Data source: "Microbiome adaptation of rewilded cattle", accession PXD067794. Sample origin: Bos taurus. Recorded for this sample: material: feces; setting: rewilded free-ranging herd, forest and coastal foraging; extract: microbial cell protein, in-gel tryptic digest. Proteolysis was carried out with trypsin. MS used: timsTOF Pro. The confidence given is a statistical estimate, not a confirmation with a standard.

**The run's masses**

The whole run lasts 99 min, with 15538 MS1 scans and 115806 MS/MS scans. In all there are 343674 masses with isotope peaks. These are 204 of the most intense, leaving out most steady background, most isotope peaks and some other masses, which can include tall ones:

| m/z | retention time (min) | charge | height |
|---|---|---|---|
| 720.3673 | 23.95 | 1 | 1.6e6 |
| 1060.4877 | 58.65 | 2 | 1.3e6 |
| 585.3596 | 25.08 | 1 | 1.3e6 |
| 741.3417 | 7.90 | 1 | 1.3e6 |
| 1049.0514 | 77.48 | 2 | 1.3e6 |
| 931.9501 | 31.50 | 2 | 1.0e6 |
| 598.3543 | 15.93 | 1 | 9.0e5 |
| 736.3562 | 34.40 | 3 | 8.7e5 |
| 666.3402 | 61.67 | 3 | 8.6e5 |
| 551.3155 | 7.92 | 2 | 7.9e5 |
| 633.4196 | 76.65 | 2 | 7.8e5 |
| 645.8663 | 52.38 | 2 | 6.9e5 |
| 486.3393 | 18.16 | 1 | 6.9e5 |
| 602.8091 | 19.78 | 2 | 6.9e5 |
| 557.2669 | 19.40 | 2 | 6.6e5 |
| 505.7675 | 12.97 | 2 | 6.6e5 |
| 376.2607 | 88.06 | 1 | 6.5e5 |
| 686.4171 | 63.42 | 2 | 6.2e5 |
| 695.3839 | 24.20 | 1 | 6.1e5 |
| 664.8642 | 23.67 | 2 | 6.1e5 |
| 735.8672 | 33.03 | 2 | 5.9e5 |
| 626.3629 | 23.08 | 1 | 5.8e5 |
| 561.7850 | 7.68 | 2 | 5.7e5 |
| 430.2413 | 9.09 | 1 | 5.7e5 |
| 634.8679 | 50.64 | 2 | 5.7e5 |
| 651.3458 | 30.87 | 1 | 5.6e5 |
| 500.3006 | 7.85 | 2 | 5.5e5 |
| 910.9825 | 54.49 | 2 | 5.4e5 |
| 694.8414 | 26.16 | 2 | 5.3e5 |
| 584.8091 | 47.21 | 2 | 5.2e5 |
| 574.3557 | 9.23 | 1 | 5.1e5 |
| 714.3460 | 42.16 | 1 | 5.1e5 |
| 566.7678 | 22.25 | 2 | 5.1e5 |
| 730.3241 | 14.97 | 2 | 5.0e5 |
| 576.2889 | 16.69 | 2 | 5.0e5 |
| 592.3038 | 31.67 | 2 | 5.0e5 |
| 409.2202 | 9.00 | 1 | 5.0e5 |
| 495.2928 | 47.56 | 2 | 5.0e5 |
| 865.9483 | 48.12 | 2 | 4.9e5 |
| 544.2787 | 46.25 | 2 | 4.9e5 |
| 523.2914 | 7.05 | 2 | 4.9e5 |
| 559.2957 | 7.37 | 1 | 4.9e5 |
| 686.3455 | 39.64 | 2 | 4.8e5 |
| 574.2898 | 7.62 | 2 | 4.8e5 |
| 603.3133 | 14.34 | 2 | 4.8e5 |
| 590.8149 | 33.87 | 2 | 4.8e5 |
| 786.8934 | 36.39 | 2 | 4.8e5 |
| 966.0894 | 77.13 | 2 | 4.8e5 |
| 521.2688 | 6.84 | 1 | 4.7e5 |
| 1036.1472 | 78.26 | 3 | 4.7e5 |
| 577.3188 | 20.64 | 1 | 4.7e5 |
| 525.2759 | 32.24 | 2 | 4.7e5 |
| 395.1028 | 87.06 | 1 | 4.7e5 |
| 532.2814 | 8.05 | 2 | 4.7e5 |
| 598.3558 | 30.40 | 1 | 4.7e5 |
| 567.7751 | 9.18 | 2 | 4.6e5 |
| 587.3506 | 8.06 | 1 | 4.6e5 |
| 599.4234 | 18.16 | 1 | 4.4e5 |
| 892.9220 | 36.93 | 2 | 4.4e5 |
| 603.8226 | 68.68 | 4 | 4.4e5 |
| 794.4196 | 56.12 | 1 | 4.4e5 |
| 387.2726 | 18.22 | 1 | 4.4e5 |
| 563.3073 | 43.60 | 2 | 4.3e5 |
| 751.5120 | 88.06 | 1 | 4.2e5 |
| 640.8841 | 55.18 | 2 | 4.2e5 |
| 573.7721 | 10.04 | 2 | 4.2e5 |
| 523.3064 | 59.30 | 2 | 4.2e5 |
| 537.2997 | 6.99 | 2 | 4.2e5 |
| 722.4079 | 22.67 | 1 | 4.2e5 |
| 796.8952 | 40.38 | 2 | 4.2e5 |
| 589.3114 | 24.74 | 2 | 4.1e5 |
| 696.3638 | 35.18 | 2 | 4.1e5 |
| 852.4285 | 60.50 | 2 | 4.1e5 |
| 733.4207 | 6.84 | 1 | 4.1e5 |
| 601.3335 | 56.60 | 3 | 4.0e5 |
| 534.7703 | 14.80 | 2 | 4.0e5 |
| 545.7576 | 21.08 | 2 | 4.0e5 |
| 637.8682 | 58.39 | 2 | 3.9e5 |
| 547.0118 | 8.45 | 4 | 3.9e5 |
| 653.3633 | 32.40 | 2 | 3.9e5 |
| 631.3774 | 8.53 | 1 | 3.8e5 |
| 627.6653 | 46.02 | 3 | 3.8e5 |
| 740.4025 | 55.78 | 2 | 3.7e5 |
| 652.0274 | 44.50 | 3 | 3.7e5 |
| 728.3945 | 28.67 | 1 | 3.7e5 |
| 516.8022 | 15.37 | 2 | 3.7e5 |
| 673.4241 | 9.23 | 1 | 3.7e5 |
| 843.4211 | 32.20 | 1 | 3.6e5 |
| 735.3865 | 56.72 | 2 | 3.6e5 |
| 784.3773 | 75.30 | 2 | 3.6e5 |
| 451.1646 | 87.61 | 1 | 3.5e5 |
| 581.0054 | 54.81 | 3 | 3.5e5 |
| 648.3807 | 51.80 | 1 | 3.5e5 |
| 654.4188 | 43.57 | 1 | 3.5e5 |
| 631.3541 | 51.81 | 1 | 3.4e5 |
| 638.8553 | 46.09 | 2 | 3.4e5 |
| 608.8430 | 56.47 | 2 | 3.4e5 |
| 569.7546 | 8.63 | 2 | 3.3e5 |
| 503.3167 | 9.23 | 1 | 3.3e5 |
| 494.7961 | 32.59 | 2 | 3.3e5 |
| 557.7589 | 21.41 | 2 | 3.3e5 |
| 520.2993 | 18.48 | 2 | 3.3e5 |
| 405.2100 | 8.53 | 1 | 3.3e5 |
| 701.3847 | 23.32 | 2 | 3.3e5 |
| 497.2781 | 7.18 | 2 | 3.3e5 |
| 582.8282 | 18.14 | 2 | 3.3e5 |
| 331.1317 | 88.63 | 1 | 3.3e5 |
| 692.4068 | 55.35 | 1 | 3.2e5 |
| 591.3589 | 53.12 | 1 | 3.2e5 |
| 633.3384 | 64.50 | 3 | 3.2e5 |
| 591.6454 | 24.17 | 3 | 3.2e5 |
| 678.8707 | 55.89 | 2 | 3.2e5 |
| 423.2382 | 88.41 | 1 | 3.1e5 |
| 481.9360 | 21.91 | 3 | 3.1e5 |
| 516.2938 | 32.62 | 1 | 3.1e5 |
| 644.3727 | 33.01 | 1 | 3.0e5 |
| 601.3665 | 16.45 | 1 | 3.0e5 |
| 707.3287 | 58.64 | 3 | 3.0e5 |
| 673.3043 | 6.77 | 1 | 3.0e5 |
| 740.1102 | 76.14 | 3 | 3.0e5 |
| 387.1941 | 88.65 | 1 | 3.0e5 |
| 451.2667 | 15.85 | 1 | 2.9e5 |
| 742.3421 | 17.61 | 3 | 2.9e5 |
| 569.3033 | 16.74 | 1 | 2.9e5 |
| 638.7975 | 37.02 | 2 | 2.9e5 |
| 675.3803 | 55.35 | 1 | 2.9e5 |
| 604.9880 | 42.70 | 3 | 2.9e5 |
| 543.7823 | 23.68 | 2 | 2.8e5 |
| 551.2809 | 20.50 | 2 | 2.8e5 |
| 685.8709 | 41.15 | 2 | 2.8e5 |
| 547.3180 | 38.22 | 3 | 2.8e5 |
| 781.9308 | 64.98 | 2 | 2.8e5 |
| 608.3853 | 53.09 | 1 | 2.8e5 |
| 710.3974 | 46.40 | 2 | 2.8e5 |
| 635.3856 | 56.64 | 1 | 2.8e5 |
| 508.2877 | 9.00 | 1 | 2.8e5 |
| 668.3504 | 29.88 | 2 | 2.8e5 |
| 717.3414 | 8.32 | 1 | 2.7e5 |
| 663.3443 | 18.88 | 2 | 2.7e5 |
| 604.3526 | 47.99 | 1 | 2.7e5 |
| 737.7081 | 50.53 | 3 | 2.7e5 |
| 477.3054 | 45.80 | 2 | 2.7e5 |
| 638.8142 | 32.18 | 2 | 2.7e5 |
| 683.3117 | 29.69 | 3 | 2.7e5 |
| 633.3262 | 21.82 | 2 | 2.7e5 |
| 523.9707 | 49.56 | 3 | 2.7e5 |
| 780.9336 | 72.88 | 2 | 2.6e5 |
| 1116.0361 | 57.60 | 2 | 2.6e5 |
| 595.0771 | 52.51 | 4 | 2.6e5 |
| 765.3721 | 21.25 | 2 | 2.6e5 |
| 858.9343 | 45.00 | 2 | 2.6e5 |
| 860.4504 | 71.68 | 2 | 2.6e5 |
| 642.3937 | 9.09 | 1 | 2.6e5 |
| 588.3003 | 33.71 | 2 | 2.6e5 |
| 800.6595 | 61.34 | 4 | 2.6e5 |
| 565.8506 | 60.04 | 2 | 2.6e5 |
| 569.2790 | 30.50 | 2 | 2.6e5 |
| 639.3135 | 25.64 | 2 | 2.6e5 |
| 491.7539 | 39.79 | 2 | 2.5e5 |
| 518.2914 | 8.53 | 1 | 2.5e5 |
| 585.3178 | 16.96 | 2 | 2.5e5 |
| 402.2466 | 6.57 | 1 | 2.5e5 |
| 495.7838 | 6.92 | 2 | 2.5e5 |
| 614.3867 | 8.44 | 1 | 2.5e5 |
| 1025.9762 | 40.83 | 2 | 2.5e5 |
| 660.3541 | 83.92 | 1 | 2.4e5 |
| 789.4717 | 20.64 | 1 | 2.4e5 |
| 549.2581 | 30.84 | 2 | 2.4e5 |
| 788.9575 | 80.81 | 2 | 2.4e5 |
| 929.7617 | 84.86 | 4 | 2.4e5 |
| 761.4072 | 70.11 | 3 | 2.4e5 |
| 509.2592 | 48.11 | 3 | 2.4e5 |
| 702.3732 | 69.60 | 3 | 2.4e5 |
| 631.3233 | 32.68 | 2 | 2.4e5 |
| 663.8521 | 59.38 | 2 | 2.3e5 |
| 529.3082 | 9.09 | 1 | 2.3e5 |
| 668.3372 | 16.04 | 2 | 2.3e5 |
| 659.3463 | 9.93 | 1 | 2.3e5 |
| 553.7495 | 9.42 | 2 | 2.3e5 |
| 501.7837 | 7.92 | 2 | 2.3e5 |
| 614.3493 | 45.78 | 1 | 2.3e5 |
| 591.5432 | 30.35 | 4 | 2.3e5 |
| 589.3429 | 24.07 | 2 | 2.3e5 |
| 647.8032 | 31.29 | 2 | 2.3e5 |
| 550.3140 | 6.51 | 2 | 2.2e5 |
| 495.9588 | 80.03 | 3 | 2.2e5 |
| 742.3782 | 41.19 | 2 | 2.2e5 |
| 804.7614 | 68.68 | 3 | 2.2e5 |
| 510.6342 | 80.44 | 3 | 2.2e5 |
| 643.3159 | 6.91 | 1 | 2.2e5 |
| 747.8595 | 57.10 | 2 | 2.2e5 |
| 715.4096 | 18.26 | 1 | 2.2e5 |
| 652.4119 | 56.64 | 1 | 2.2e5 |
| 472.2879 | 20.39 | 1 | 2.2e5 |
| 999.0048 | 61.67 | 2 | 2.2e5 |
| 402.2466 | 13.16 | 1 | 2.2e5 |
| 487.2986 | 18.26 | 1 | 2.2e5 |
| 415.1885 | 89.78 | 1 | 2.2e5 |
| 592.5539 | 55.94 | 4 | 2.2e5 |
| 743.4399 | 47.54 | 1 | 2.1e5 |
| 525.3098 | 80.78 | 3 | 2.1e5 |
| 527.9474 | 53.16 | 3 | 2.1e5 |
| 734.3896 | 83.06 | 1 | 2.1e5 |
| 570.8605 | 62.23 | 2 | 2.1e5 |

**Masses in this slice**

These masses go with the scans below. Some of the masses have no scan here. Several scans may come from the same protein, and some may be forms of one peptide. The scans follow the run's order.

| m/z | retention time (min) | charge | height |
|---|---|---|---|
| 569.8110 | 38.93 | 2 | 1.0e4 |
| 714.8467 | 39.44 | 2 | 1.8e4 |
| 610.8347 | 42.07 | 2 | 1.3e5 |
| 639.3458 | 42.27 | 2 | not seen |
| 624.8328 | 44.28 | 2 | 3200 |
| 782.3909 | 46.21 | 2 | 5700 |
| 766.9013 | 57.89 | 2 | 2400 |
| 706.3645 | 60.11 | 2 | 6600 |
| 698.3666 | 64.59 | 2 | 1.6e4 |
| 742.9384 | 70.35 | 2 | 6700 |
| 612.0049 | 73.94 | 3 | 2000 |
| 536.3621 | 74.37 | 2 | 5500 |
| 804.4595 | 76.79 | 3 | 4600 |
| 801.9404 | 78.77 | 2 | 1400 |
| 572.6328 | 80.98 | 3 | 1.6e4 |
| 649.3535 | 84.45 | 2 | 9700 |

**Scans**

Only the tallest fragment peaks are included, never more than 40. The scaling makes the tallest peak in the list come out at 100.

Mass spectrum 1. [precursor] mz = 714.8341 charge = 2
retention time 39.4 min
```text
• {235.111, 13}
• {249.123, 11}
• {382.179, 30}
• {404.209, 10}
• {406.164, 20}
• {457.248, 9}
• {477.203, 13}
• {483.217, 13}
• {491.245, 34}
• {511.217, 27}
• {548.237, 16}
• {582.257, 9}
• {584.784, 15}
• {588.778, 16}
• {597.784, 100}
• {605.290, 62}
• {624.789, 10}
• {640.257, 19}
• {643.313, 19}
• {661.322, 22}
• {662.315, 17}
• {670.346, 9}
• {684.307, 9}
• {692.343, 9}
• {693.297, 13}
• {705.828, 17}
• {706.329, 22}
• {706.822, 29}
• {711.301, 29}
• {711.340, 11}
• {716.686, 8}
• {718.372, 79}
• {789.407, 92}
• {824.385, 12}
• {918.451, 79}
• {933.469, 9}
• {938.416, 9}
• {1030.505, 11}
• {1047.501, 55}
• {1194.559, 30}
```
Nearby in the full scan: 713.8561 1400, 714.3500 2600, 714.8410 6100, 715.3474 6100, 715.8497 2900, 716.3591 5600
Ranking:
1) YAFQ[Deamidated]EALNSAGEK, near certain
Identified fragments:
  235.11 b2+
  382.18 b3+
  404.21 y4+
  491.25 y5+
  511.22 b4+
  588.78 y11-H2O++
  597.78 y11++
  605.29 y6+
  624.79 y12-NH3++
  640.26 b5+
  693.30 b6-H2O+
  705.83 p-H2O++
  706.33 p-NH3++
  711.30 b6+
  718.37 y7+
  789.41 y8+
  824.39 b7+
  918.45 y9+
  938.42 b8+
  1047.50 y10+
  1194.56 y11+

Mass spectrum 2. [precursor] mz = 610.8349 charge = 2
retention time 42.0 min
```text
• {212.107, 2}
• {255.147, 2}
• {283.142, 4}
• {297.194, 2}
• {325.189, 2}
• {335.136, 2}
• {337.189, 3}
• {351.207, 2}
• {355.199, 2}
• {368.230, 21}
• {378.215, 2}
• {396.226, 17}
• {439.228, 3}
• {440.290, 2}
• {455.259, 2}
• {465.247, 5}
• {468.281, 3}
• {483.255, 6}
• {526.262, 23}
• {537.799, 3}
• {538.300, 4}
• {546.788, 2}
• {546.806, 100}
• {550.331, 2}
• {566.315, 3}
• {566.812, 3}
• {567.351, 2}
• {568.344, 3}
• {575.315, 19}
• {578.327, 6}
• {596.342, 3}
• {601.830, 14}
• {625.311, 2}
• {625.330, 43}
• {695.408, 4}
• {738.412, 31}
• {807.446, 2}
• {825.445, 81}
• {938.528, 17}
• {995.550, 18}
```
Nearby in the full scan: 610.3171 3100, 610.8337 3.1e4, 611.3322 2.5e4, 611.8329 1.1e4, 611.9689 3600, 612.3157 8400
Ranking:
1) AGPGLSIVSYTR, near certain
Identified fragments:
  283.14 b4+
  325.19 int GPGL
  355.20 int PGLS
  368.23 a5+
  378.22 b5-H2O+
  396.23 b5+
  439.23 y3+
  455.26 a6+
  465.25 b6-H2O+
  468.28 int PGLSI
  483.26 b6+
  526.26 y4+
  537.80 y10-H2O++
  546.81 y10++
  566.32 y11-H2O++
  566.81 y11-H2O++ iso1
  567.35 int PGLSIV
  568.34 a7+
  575.32 y11++
  578.33 b7-H2O+
  596.34 b7+
  601.83 p-H2O++
  625.33 y5+
  695.41 b8+
  738.41 y6+
  825.45 y7+
  938.53 y8+
  995.55 y9+

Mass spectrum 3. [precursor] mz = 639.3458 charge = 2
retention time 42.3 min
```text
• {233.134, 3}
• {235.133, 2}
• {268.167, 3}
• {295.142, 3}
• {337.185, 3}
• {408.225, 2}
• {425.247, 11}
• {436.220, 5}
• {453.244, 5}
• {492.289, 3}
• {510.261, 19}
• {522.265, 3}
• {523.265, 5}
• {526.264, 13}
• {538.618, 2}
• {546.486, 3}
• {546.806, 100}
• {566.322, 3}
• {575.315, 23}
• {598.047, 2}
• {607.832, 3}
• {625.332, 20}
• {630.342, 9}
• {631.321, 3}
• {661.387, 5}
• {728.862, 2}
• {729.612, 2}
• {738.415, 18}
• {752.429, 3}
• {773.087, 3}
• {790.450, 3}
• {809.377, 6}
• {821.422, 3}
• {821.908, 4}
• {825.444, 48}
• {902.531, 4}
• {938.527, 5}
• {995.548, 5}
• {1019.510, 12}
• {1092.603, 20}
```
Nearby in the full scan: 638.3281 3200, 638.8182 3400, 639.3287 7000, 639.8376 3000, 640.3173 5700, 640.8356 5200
Against scan 2, the neutral mass is about 57.02 Da heavier. The peaks in common include scan 2's y4+, y5+, y6+, y7+, y8+, y9+, y10++ and y11++. Moved by the same mass: scan 2's b5+ to 453.24, b8+ to 752.43.
Ranking:
1) [Carbamidomethyl]-AGPGLSIVSYTR, likely
Identified fragments:
  268.17 int PGL
  425.25 a5+
  453.24 b5+
  522.27 b6-H2O+
  526.26 y4+
  546.81 y10++
  575.32 y11++
  625.33 y5+
  630.34 p-H2O++
  738.42 y6+
  752.43 b8+
  825.44 y7+
  938.53 y8+
  995.55 y9+
  1092.60 y10+

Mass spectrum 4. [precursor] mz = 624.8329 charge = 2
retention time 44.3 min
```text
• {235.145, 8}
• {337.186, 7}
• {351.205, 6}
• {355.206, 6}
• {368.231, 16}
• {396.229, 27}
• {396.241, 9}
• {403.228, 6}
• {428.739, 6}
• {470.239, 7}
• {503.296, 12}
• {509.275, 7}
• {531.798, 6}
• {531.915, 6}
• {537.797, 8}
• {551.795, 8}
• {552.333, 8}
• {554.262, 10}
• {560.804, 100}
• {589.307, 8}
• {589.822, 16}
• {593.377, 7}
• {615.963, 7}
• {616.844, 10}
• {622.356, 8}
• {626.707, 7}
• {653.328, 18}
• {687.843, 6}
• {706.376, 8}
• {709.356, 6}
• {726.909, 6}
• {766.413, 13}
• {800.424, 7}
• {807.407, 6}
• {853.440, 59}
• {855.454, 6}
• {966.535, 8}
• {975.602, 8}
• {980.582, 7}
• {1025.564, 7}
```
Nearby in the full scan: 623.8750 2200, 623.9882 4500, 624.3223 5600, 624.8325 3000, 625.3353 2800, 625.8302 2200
Compared with scan 2, the neutral mass is about 28.00 Da heavier. Recurring here: that scan's b5+. Moved by the same mass: scan 2's y4+ to 554.26, y5+ to 653.33, y6+ to 766.41, y7+ to 853.44, y8+ to 966.54.
Ranking:
1) AGPGLSIVS[Formyl]YTR, toss-up
2) AGPGLSIVSYT[Formyl]R, long shot
Identified fragments for the leading candidate:
  368.23 a5+
  396.23 b5+
  551.80 y10-H2O++
  554.26 y4+
  560.80 y10++
  589.31 y11++
  653.33 y5+
  766.41 y6+
  853.44 y7+
  966.54 y8+

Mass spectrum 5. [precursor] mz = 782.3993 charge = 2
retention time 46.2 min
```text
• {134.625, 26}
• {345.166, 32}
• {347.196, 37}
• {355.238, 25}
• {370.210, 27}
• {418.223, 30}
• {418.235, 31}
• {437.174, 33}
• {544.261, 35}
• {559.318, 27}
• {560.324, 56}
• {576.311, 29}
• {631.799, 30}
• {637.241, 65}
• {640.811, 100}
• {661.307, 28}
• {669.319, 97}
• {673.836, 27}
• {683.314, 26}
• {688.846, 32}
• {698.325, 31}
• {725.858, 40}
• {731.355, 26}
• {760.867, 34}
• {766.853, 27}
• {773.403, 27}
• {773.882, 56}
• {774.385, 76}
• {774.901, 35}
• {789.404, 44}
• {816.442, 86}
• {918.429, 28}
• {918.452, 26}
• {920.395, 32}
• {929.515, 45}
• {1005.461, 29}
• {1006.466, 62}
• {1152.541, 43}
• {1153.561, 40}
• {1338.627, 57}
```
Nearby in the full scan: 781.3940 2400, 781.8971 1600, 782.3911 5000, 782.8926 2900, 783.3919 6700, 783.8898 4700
Ranking:
1) LLGQFSEEELAAEK, near certain
Identified fragments:
  347.20 y3+
  418.24 y4+
  559.32 b5+
  631.80 y11-H2O++
  640.81 y11++
  669.32 y12++
  725.86 y13++
  773.40 p-H2O++
  773.88 p-NH3++
  774.39 p-NH3++ iso1
  789.40 y7+
  918.45 y8+
  1005.46 y9+
  1152.54 y10+

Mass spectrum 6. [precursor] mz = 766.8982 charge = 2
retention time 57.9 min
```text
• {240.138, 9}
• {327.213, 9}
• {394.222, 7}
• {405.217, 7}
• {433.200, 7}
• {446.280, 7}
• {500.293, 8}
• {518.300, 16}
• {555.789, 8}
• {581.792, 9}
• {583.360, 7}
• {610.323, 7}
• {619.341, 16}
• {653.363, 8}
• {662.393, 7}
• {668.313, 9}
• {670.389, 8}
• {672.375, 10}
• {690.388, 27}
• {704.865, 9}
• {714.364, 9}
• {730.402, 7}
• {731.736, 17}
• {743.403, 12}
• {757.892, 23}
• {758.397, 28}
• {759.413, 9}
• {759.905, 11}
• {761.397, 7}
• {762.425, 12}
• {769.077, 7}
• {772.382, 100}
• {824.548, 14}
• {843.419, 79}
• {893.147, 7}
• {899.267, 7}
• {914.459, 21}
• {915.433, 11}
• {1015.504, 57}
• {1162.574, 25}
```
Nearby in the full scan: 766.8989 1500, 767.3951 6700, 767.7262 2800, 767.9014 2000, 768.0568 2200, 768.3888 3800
Ranking:
1) GSLLFTAAPLEEER, very likely
Identified fragments:
  240.14 b3-H2O+
  433.20 y3+
  500.29 b5-H2O+
  518.30 b5+
  581.79 y10++
  619.34 b6+
  672.38 b7-H2O+
  690.39 b7+
  743.40 b8-H2O+
  757.89 p-H2O++
  758.40 p-NH3++
  772.38 y6+
  843.42 y7+
  914.46 y8+
  1015.50 y9+
  1162.57 y10+

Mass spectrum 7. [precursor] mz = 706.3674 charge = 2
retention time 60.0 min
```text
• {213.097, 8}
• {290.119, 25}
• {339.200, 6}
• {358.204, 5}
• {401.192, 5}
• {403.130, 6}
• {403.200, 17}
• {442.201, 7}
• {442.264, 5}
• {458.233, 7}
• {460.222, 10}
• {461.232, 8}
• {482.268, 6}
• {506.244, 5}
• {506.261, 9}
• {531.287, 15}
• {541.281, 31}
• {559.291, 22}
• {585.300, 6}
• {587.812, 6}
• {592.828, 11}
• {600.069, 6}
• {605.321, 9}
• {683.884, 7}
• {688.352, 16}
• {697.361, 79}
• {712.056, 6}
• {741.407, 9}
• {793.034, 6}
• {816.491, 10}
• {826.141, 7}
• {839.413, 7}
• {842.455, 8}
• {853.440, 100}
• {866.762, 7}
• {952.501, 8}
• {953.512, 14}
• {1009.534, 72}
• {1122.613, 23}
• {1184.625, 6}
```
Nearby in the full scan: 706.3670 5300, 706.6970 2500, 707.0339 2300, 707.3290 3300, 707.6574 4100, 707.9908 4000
Ranking:
1) W[Oxidation]SIGVFTVTETR, likely
Identified fragments:
  290.12 b2+
  403.20 b3+
  442.20 b4-H2O+
  460.22 b4+
  506.26 y4+
  541.28 b5-H2O+
  559.29 b5+
  605.32 y5+
  688.35 b6-H2O+
  697.36 p-H2O++
  853.44 y7+
  952.50 y8+
  1009.53 y9+
  1122.61 y10+

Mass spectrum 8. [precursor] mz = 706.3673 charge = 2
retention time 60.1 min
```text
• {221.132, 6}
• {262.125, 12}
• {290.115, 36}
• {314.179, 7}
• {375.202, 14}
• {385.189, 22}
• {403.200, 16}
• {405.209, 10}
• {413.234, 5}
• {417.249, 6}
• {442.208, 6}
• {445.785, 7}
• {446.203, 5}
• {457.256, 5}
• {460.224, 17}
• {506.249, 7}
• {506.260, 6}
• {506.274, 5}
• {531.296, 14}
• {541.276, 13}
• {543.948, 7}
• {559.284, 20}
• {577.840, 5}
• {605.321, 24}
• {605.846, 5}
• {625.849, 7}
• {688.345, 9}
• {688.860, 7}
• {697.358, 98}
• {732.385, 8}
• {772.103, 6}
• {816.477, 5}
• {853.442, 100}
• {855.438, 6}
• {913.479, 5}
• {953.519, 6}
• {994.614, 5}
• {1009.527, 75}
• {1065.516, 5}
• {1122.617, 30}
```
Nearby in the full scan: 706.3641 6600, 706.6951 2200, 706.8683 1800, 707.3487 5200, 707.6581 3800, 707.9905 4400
Ranking:
1) W[Oxidation]SIGVFTVTETR, likely
Identified fragments:
  290.12 b2+
  375.20 a3+
  385.19 b3-H2O+
  403.20 b3+
  405.21 y3+
  417.25 int IGVF
  442.21 b4-H2O+
  460.22 b4+
  506.26 y4+
  531.30 a5+
  541.28 b5-H2O+
  559.28 b5+
  605.32 y5+
  688.35 b6-H2O+
  697.36 p-H2O++
  853.44 y7+
  1009.53 y9+
  1122.62 y10+

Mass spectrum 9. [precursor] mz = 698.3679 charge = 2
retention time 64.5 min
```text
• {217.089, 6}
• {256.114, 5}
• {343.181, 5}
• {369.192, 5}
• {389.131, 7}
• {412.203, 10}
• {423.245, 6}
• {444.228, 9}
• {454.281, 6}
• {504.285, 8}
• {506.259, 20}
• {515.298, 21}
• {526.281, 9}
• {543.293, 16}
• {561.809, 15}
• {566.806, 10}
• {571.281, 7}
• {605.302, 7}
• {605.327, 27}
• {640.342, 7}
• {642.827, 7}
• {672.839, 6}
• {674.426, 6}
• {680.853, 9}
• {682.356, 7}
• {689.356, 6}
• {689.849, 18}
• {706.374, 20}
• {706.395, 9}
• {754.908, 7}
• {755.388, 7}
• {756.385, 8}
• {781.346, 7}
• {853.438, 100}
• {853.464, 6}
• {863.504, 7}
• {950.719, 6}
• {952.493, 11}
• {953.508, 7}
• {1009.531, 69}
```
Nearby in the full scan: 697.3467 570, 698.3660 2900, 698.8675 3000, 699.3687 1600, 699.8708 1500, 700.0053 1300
Ranking:
1) WSIGVFTVTETR, near certain
Identified fragments:
  369.19 b3-H2O+
  444.23 b4+
  506.26 y4+
  515.30 a5+
  543.29 b5+
  561.81 y10++
  605.33 y5+
  689.36 p-H2O++
  689.85 p-NH3++
  706.37 y6+
  853.44 y7+
  1009.53 y9+

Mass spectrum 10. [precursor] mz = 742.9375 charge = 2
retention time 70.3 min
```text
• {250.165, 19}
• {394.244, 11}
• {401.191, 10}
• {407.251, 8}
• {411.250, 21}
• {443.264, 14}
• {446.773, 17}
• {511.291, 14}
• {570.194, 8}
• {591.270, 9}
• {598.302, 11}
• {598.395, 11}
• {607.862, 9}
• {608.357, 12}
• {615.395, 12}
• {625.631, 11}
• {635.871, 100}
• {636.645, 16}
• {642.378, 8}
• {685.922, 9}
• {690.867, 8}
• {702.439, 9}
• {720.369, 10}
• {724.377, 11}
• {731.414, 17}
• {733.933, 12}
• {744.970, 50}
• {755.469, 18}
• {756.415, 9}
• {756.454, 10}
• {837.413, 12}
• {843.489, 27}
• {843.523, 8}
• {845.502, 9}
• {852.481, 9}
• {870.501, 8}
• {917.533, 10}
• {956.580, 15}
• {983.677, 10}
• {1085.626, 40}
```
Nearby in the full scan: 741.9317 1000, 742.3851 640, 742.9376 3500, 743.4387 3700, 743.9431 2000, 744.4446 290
Ranking:
1) TIGKEIIDLVLDR, toss-up
2) TIGKELIDLVLDR, toss-up
Identified fragments for the leading candidate:
  511.29 b5-H2O+
  635.87 y11++
  642.38 b6+
  733.93 p-H2O++
  755.47 b7+
  843.49 y7+
  852.48 b8-H2O+
  870.50 b8+
  956.58 y8+
  1085.63 y9+

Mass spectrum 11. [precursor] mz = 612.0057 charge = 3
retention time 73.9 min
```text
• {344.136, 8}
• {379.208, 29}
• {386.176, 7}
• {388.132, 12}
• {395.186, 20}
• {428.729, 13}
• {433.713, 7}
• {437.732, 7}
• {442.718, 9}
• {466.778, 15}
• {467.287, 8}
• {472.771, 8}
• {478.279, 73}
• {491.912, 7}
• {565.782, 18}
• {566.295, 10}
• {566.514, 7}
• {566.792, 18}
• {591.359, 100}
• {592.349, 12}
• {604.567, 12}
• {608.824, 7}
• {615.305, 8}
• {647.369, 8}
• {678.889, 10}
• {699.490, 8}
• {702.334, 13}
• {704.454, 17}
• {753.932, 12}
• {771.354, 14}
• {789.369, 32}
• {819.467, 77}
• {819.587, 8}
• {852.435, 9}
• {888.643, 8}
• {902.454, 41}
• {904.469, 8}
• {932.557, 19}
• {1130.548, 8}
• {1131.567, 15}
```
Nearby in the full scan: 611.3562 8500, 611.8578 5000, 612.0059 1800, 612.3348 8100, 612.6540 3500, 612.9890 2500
Ranking:
1) M[Oxidation]DWLQLVLEVLVFGR, very likely
Identified fragments:
  379.21 y3+
  466.78 y8++
  478.28 y4+
  591.36 y5+
  819.47 y7+
  902.45 b7+
  932.56 y8+

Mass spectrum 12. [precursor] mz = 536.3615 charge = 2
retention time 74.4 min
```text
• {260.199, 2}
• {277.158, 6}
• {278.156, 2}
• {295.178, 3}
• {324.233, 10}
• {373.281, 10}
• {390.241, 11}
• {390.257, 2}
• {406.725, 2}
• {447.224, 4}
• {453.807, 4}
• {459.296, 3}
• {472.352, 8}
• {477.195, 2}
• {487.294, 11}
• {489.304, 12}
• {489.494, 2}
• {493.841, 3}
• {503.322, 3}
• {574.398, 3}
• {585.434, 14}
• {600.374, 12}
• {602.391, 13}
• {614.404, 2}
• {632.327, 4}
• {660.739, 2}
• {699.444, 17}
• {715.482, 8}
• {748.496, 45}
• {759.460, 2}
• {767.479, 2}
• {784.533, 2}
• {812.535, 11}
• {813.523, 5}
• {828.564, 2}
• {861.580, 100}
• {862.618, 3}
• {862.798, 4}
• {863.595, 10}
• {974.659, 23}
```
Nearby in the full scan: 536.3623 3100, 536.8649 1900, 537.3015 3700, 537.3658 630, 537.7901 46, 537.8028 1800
Ranking:
1) PLLYLVLIK, near certain
Identified fragments:
  260.20 y2+
  324.23 b3+
  373.28 y3+
  390.24 int LLY
  459.30 a4+
  472.35 y4+
  487.29 b4+
  489.30 int LYLV
  503.32 int LLYL
  585.43 y5+
  600.37 b5+
  699.44 b6+
  748.50 y6+
  784.53 a7+
  812.54 b7+
  861.58 y7+
  974.66 y8+

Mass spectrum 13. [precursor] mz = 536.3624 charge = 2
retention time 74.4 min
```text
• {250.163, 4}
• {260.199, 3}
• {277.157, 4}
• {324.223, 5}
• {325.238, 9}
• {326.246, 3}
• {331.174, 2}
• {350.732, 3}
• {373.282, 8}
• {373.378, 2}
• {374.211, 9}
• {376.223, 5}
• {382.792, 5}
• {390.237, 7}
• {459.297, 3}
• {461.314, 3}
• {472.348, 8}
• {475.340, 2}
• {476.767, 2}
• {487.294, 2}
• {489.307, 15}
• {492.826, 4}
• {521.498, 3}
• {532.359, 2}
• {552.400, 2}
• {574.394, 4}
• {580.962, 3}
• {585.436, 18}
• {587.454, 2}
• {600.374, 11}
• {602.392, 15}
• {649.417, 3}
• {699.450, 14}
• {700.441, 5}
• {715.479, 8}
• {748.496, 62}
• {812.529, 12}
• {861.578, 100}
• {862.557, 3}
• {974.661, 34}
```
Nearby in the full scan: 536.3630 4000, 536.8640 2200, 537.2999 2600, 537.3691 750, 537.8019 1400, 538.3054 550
Same precursor as scan 12 and at about the same time. Shared peaks include that scan's b7+, y2+, y3+, y4+, y5+, y6+, y7+ and y8+.
Ranking:
1) PLLYLVLIK, near certain
Identified fragments:
  260.20 y2+
  277.16 int LY
  324.22 b3+
  326.25 int LVL
  373.28 y3+
  376.22 int YLV
  390.24 int LLY
  459.30 a4+
  472.35 y4+
  487.29 b4+
  489.31 int LYLV
  585.44 y5+
  600.37 b5+
  699.45 b6+
  748.50 y6+
  812.53 b7+
  861.58 y7+
  974.66 y8+

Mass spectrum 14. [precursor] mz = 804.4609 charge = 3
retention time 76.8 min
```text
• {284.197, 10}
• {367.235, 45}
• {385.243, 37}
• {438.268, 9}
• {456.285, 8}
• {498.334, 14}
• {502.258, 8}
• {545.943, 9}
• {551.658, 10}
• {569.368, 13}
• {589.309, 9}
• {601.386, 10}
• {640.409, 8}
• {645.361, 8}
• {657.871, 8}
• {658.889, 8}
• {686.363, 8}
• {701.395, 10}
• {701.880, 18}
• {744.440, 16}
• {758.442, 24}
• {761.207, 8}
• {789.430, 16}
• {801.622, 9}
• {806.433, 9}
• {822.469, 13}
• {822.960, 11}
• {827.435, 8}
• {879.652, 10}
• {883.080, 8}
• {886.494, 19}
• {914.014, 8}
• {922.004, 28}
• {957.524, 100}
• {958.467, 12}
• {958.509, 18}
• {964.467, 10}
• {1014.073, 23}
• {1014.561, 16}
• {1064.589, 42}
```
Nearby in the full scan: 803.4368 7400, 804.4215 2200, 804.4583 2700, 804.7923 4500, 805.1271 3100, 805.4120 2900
Ranking:
1) GLITIAAQELSDNRVITLSLAGR, very likely
Identified fragments:
  284.20 b3+
  367.24 b4-H2O+
  385.24 b4+
  456.29 y9-H2O++
  498.33 b5+
  569.37 b6+
  640.41 b7+
  657.87 y12++
  701.40 y13++
  822.47 y15++
  886.49 y16++
  922.00 y17++
  957.52 y18++
  1014.07 y19++
  1064.59 y20++

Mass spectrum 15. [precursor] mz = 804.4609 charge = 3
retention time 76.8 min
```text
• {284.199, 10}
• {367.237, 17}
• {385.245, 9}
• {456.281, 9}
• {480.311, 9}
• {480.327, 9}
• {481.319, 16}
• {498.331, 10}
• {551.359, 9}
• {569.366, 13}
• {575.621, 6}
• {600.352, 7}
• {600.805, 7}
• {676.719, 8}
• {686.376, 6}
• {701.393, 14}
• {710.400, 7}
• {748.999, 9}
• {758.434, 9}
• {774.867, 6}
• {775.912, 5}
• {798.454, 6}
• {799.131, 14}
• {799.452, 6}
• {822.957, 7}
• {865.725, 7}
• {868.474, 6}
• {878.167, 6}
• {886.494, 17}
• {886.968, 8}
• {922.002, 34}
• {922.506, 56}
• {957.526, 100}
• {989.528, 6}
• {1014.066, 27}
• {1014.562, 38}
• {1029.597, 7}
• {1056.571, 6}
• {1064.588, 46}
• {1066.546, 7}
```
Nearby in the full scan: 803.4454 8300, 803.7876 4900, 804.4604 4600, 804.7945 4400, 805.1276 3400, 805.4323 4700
The same precursor as scan 14 and at about the same time. Recurring here: scan 14's b5+, b6+, y13++, y16++, y17++, y18++, y19++ and y20++.
Ranking:
1) GLITIAAQELSDNRVITLSLAGR, very likely
Identified fragments:
  284.20 b3+
  367.24 b4-H2O+
  385.25 b4+
  498.33 b5+
  551.36 b6-H2O+
  569.37 b6+
  701.39 y13++
  798.45 p-H2O+++
  886.49 y16++
  922.00 y17++
  922.51 y17++ iso1
  957.53 y18++
  1014.07 y19++
  1014.56 y19++ iso1
  1064.59 y20++

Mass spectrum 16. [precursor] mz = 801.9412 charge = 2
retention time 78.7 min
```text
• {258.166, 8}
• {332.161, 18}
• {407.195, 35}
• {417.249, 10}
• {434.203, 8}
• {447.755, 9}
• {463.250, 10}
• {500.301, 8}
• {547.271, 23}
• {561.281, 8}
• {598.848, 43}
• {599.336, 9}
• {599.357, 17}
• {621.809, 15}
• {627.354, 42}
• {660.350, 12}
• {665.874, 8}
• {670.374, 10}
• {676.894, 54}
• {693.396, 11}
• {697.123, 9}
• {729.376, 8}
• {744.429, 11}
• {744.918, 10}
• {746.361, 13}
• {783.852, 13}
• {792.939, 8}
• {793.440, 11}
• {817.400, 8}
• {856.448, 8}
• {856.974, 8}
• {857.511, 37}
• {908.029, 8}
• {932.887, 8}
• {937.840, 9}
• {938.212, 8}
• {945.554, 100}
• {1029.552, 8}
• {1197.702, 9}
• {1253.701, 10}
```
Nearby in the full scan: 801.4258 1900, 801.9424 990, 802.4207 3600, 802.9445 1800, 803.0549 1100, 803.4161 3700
Ranking:
1) YSVGPEILDLVLER, very likely
Identified fragments:
  332.16 b3-H2O+
  407.20 b4+
  417.25 y3+
  598.85 y10++
  627.35 y11++
  676.89 y12++
  744.43 y6+
  746.36 b7+
  792.94 p-H2O++
  793.44 p-NH3++
  857.51 y7+
  1253.70 y11+

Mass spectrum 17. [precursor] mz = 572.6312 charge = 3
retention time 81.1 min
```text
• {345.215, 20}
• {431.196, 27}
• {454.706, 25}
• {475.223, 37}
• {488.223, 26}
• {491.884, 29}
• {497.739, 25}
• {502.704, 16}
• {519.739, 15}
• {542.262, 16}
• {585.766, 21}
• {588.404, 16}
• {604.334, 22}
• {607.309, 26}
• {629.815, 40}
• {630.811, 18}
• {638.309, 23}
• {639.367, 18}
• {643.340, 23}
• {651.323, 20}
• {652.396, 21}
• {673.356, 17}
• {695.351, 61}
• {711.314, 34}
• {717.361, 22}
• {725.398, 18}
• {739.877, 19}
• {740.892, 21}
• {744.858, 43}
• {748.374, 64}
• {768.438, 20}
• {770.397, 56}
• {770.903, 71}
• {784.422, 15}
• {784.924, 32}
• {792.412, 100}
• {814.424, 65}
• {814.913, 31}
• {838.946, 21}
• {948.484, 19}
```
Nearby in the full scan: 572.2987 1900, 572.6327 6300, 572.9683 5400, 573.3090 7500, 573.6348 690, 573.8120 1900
Ranking: no peptide assigned

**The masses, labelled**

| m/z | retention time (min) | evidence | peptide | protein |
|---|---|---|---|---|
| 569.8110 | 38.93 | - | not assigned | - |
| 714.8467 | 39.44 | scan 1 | YAFQ[Deamidated]EALNSAGEK | TXN |
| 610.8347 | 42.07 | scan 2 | AGPGLSIVSYTR | CD177 |
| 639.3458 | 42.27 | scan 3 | [Carbamidomethyl]-AGPGLSIVSYTR (uncertain) | CD177, if the peptide is right |
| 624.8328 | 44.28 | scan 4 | AGPGLSIVS[Formyl]YTR (site uncertain) | CD177 |
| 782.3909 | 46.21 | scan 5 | LLGQFSEEELAAEK | BLVRA |
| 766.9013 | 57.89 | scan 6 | GSLLFTAAPLEEER | BLVRA |
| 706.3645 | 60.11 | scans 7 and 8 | W[Oxidation]SIGVFTVTETR (uncertain) | CD177, if the peptide is right |
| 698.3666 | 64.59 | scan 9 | WSIGVFTVTETR | CD177 |
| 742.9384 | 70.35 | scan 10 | TIGKEIIDLVLDR (I or L uncertain) | Tubulin alpha-1B chain (P81947) (or a close relative) |
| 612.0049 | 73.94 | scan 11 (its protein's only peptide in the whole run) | M[Oxidation]DWLQLVLEVLVFGR | SPTBN2 (rests on one peptide) |
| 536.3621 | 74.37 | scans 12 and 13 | PLLYLVLIK | CD177 |
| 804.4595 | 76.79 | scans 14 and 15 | GLITIAAQELSDNRVITLSLAGR | CPNE2 |
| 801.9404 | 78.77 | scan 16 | YSVGPEILDLVLER | a variant or close relative of Tubulin alpha-1B chain (P81947) |
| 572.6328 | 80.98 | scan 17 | not assigned | - |
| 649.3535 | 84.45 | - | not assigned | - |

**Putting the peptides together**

- Scans 2, 4, 9, 12 and 13: 3 peptides of CD177 molecule (CD177, E1BF48). These scans cover residues 66-74, 91-102 and 383-394 of its 440 residues. Scans 3, 7 and 8 may belong here too.
- Scans 5 and 6: 2 peptides of Biliverdin reductase A (BLVRA, A0AAA9T1Q1). These scans cover residues 172-185 and 286-299 of its 320 residues.
- Scans 10 and 16: 2 peptides of Tubulin alpha-1B chain (P81947) or of its close relatives.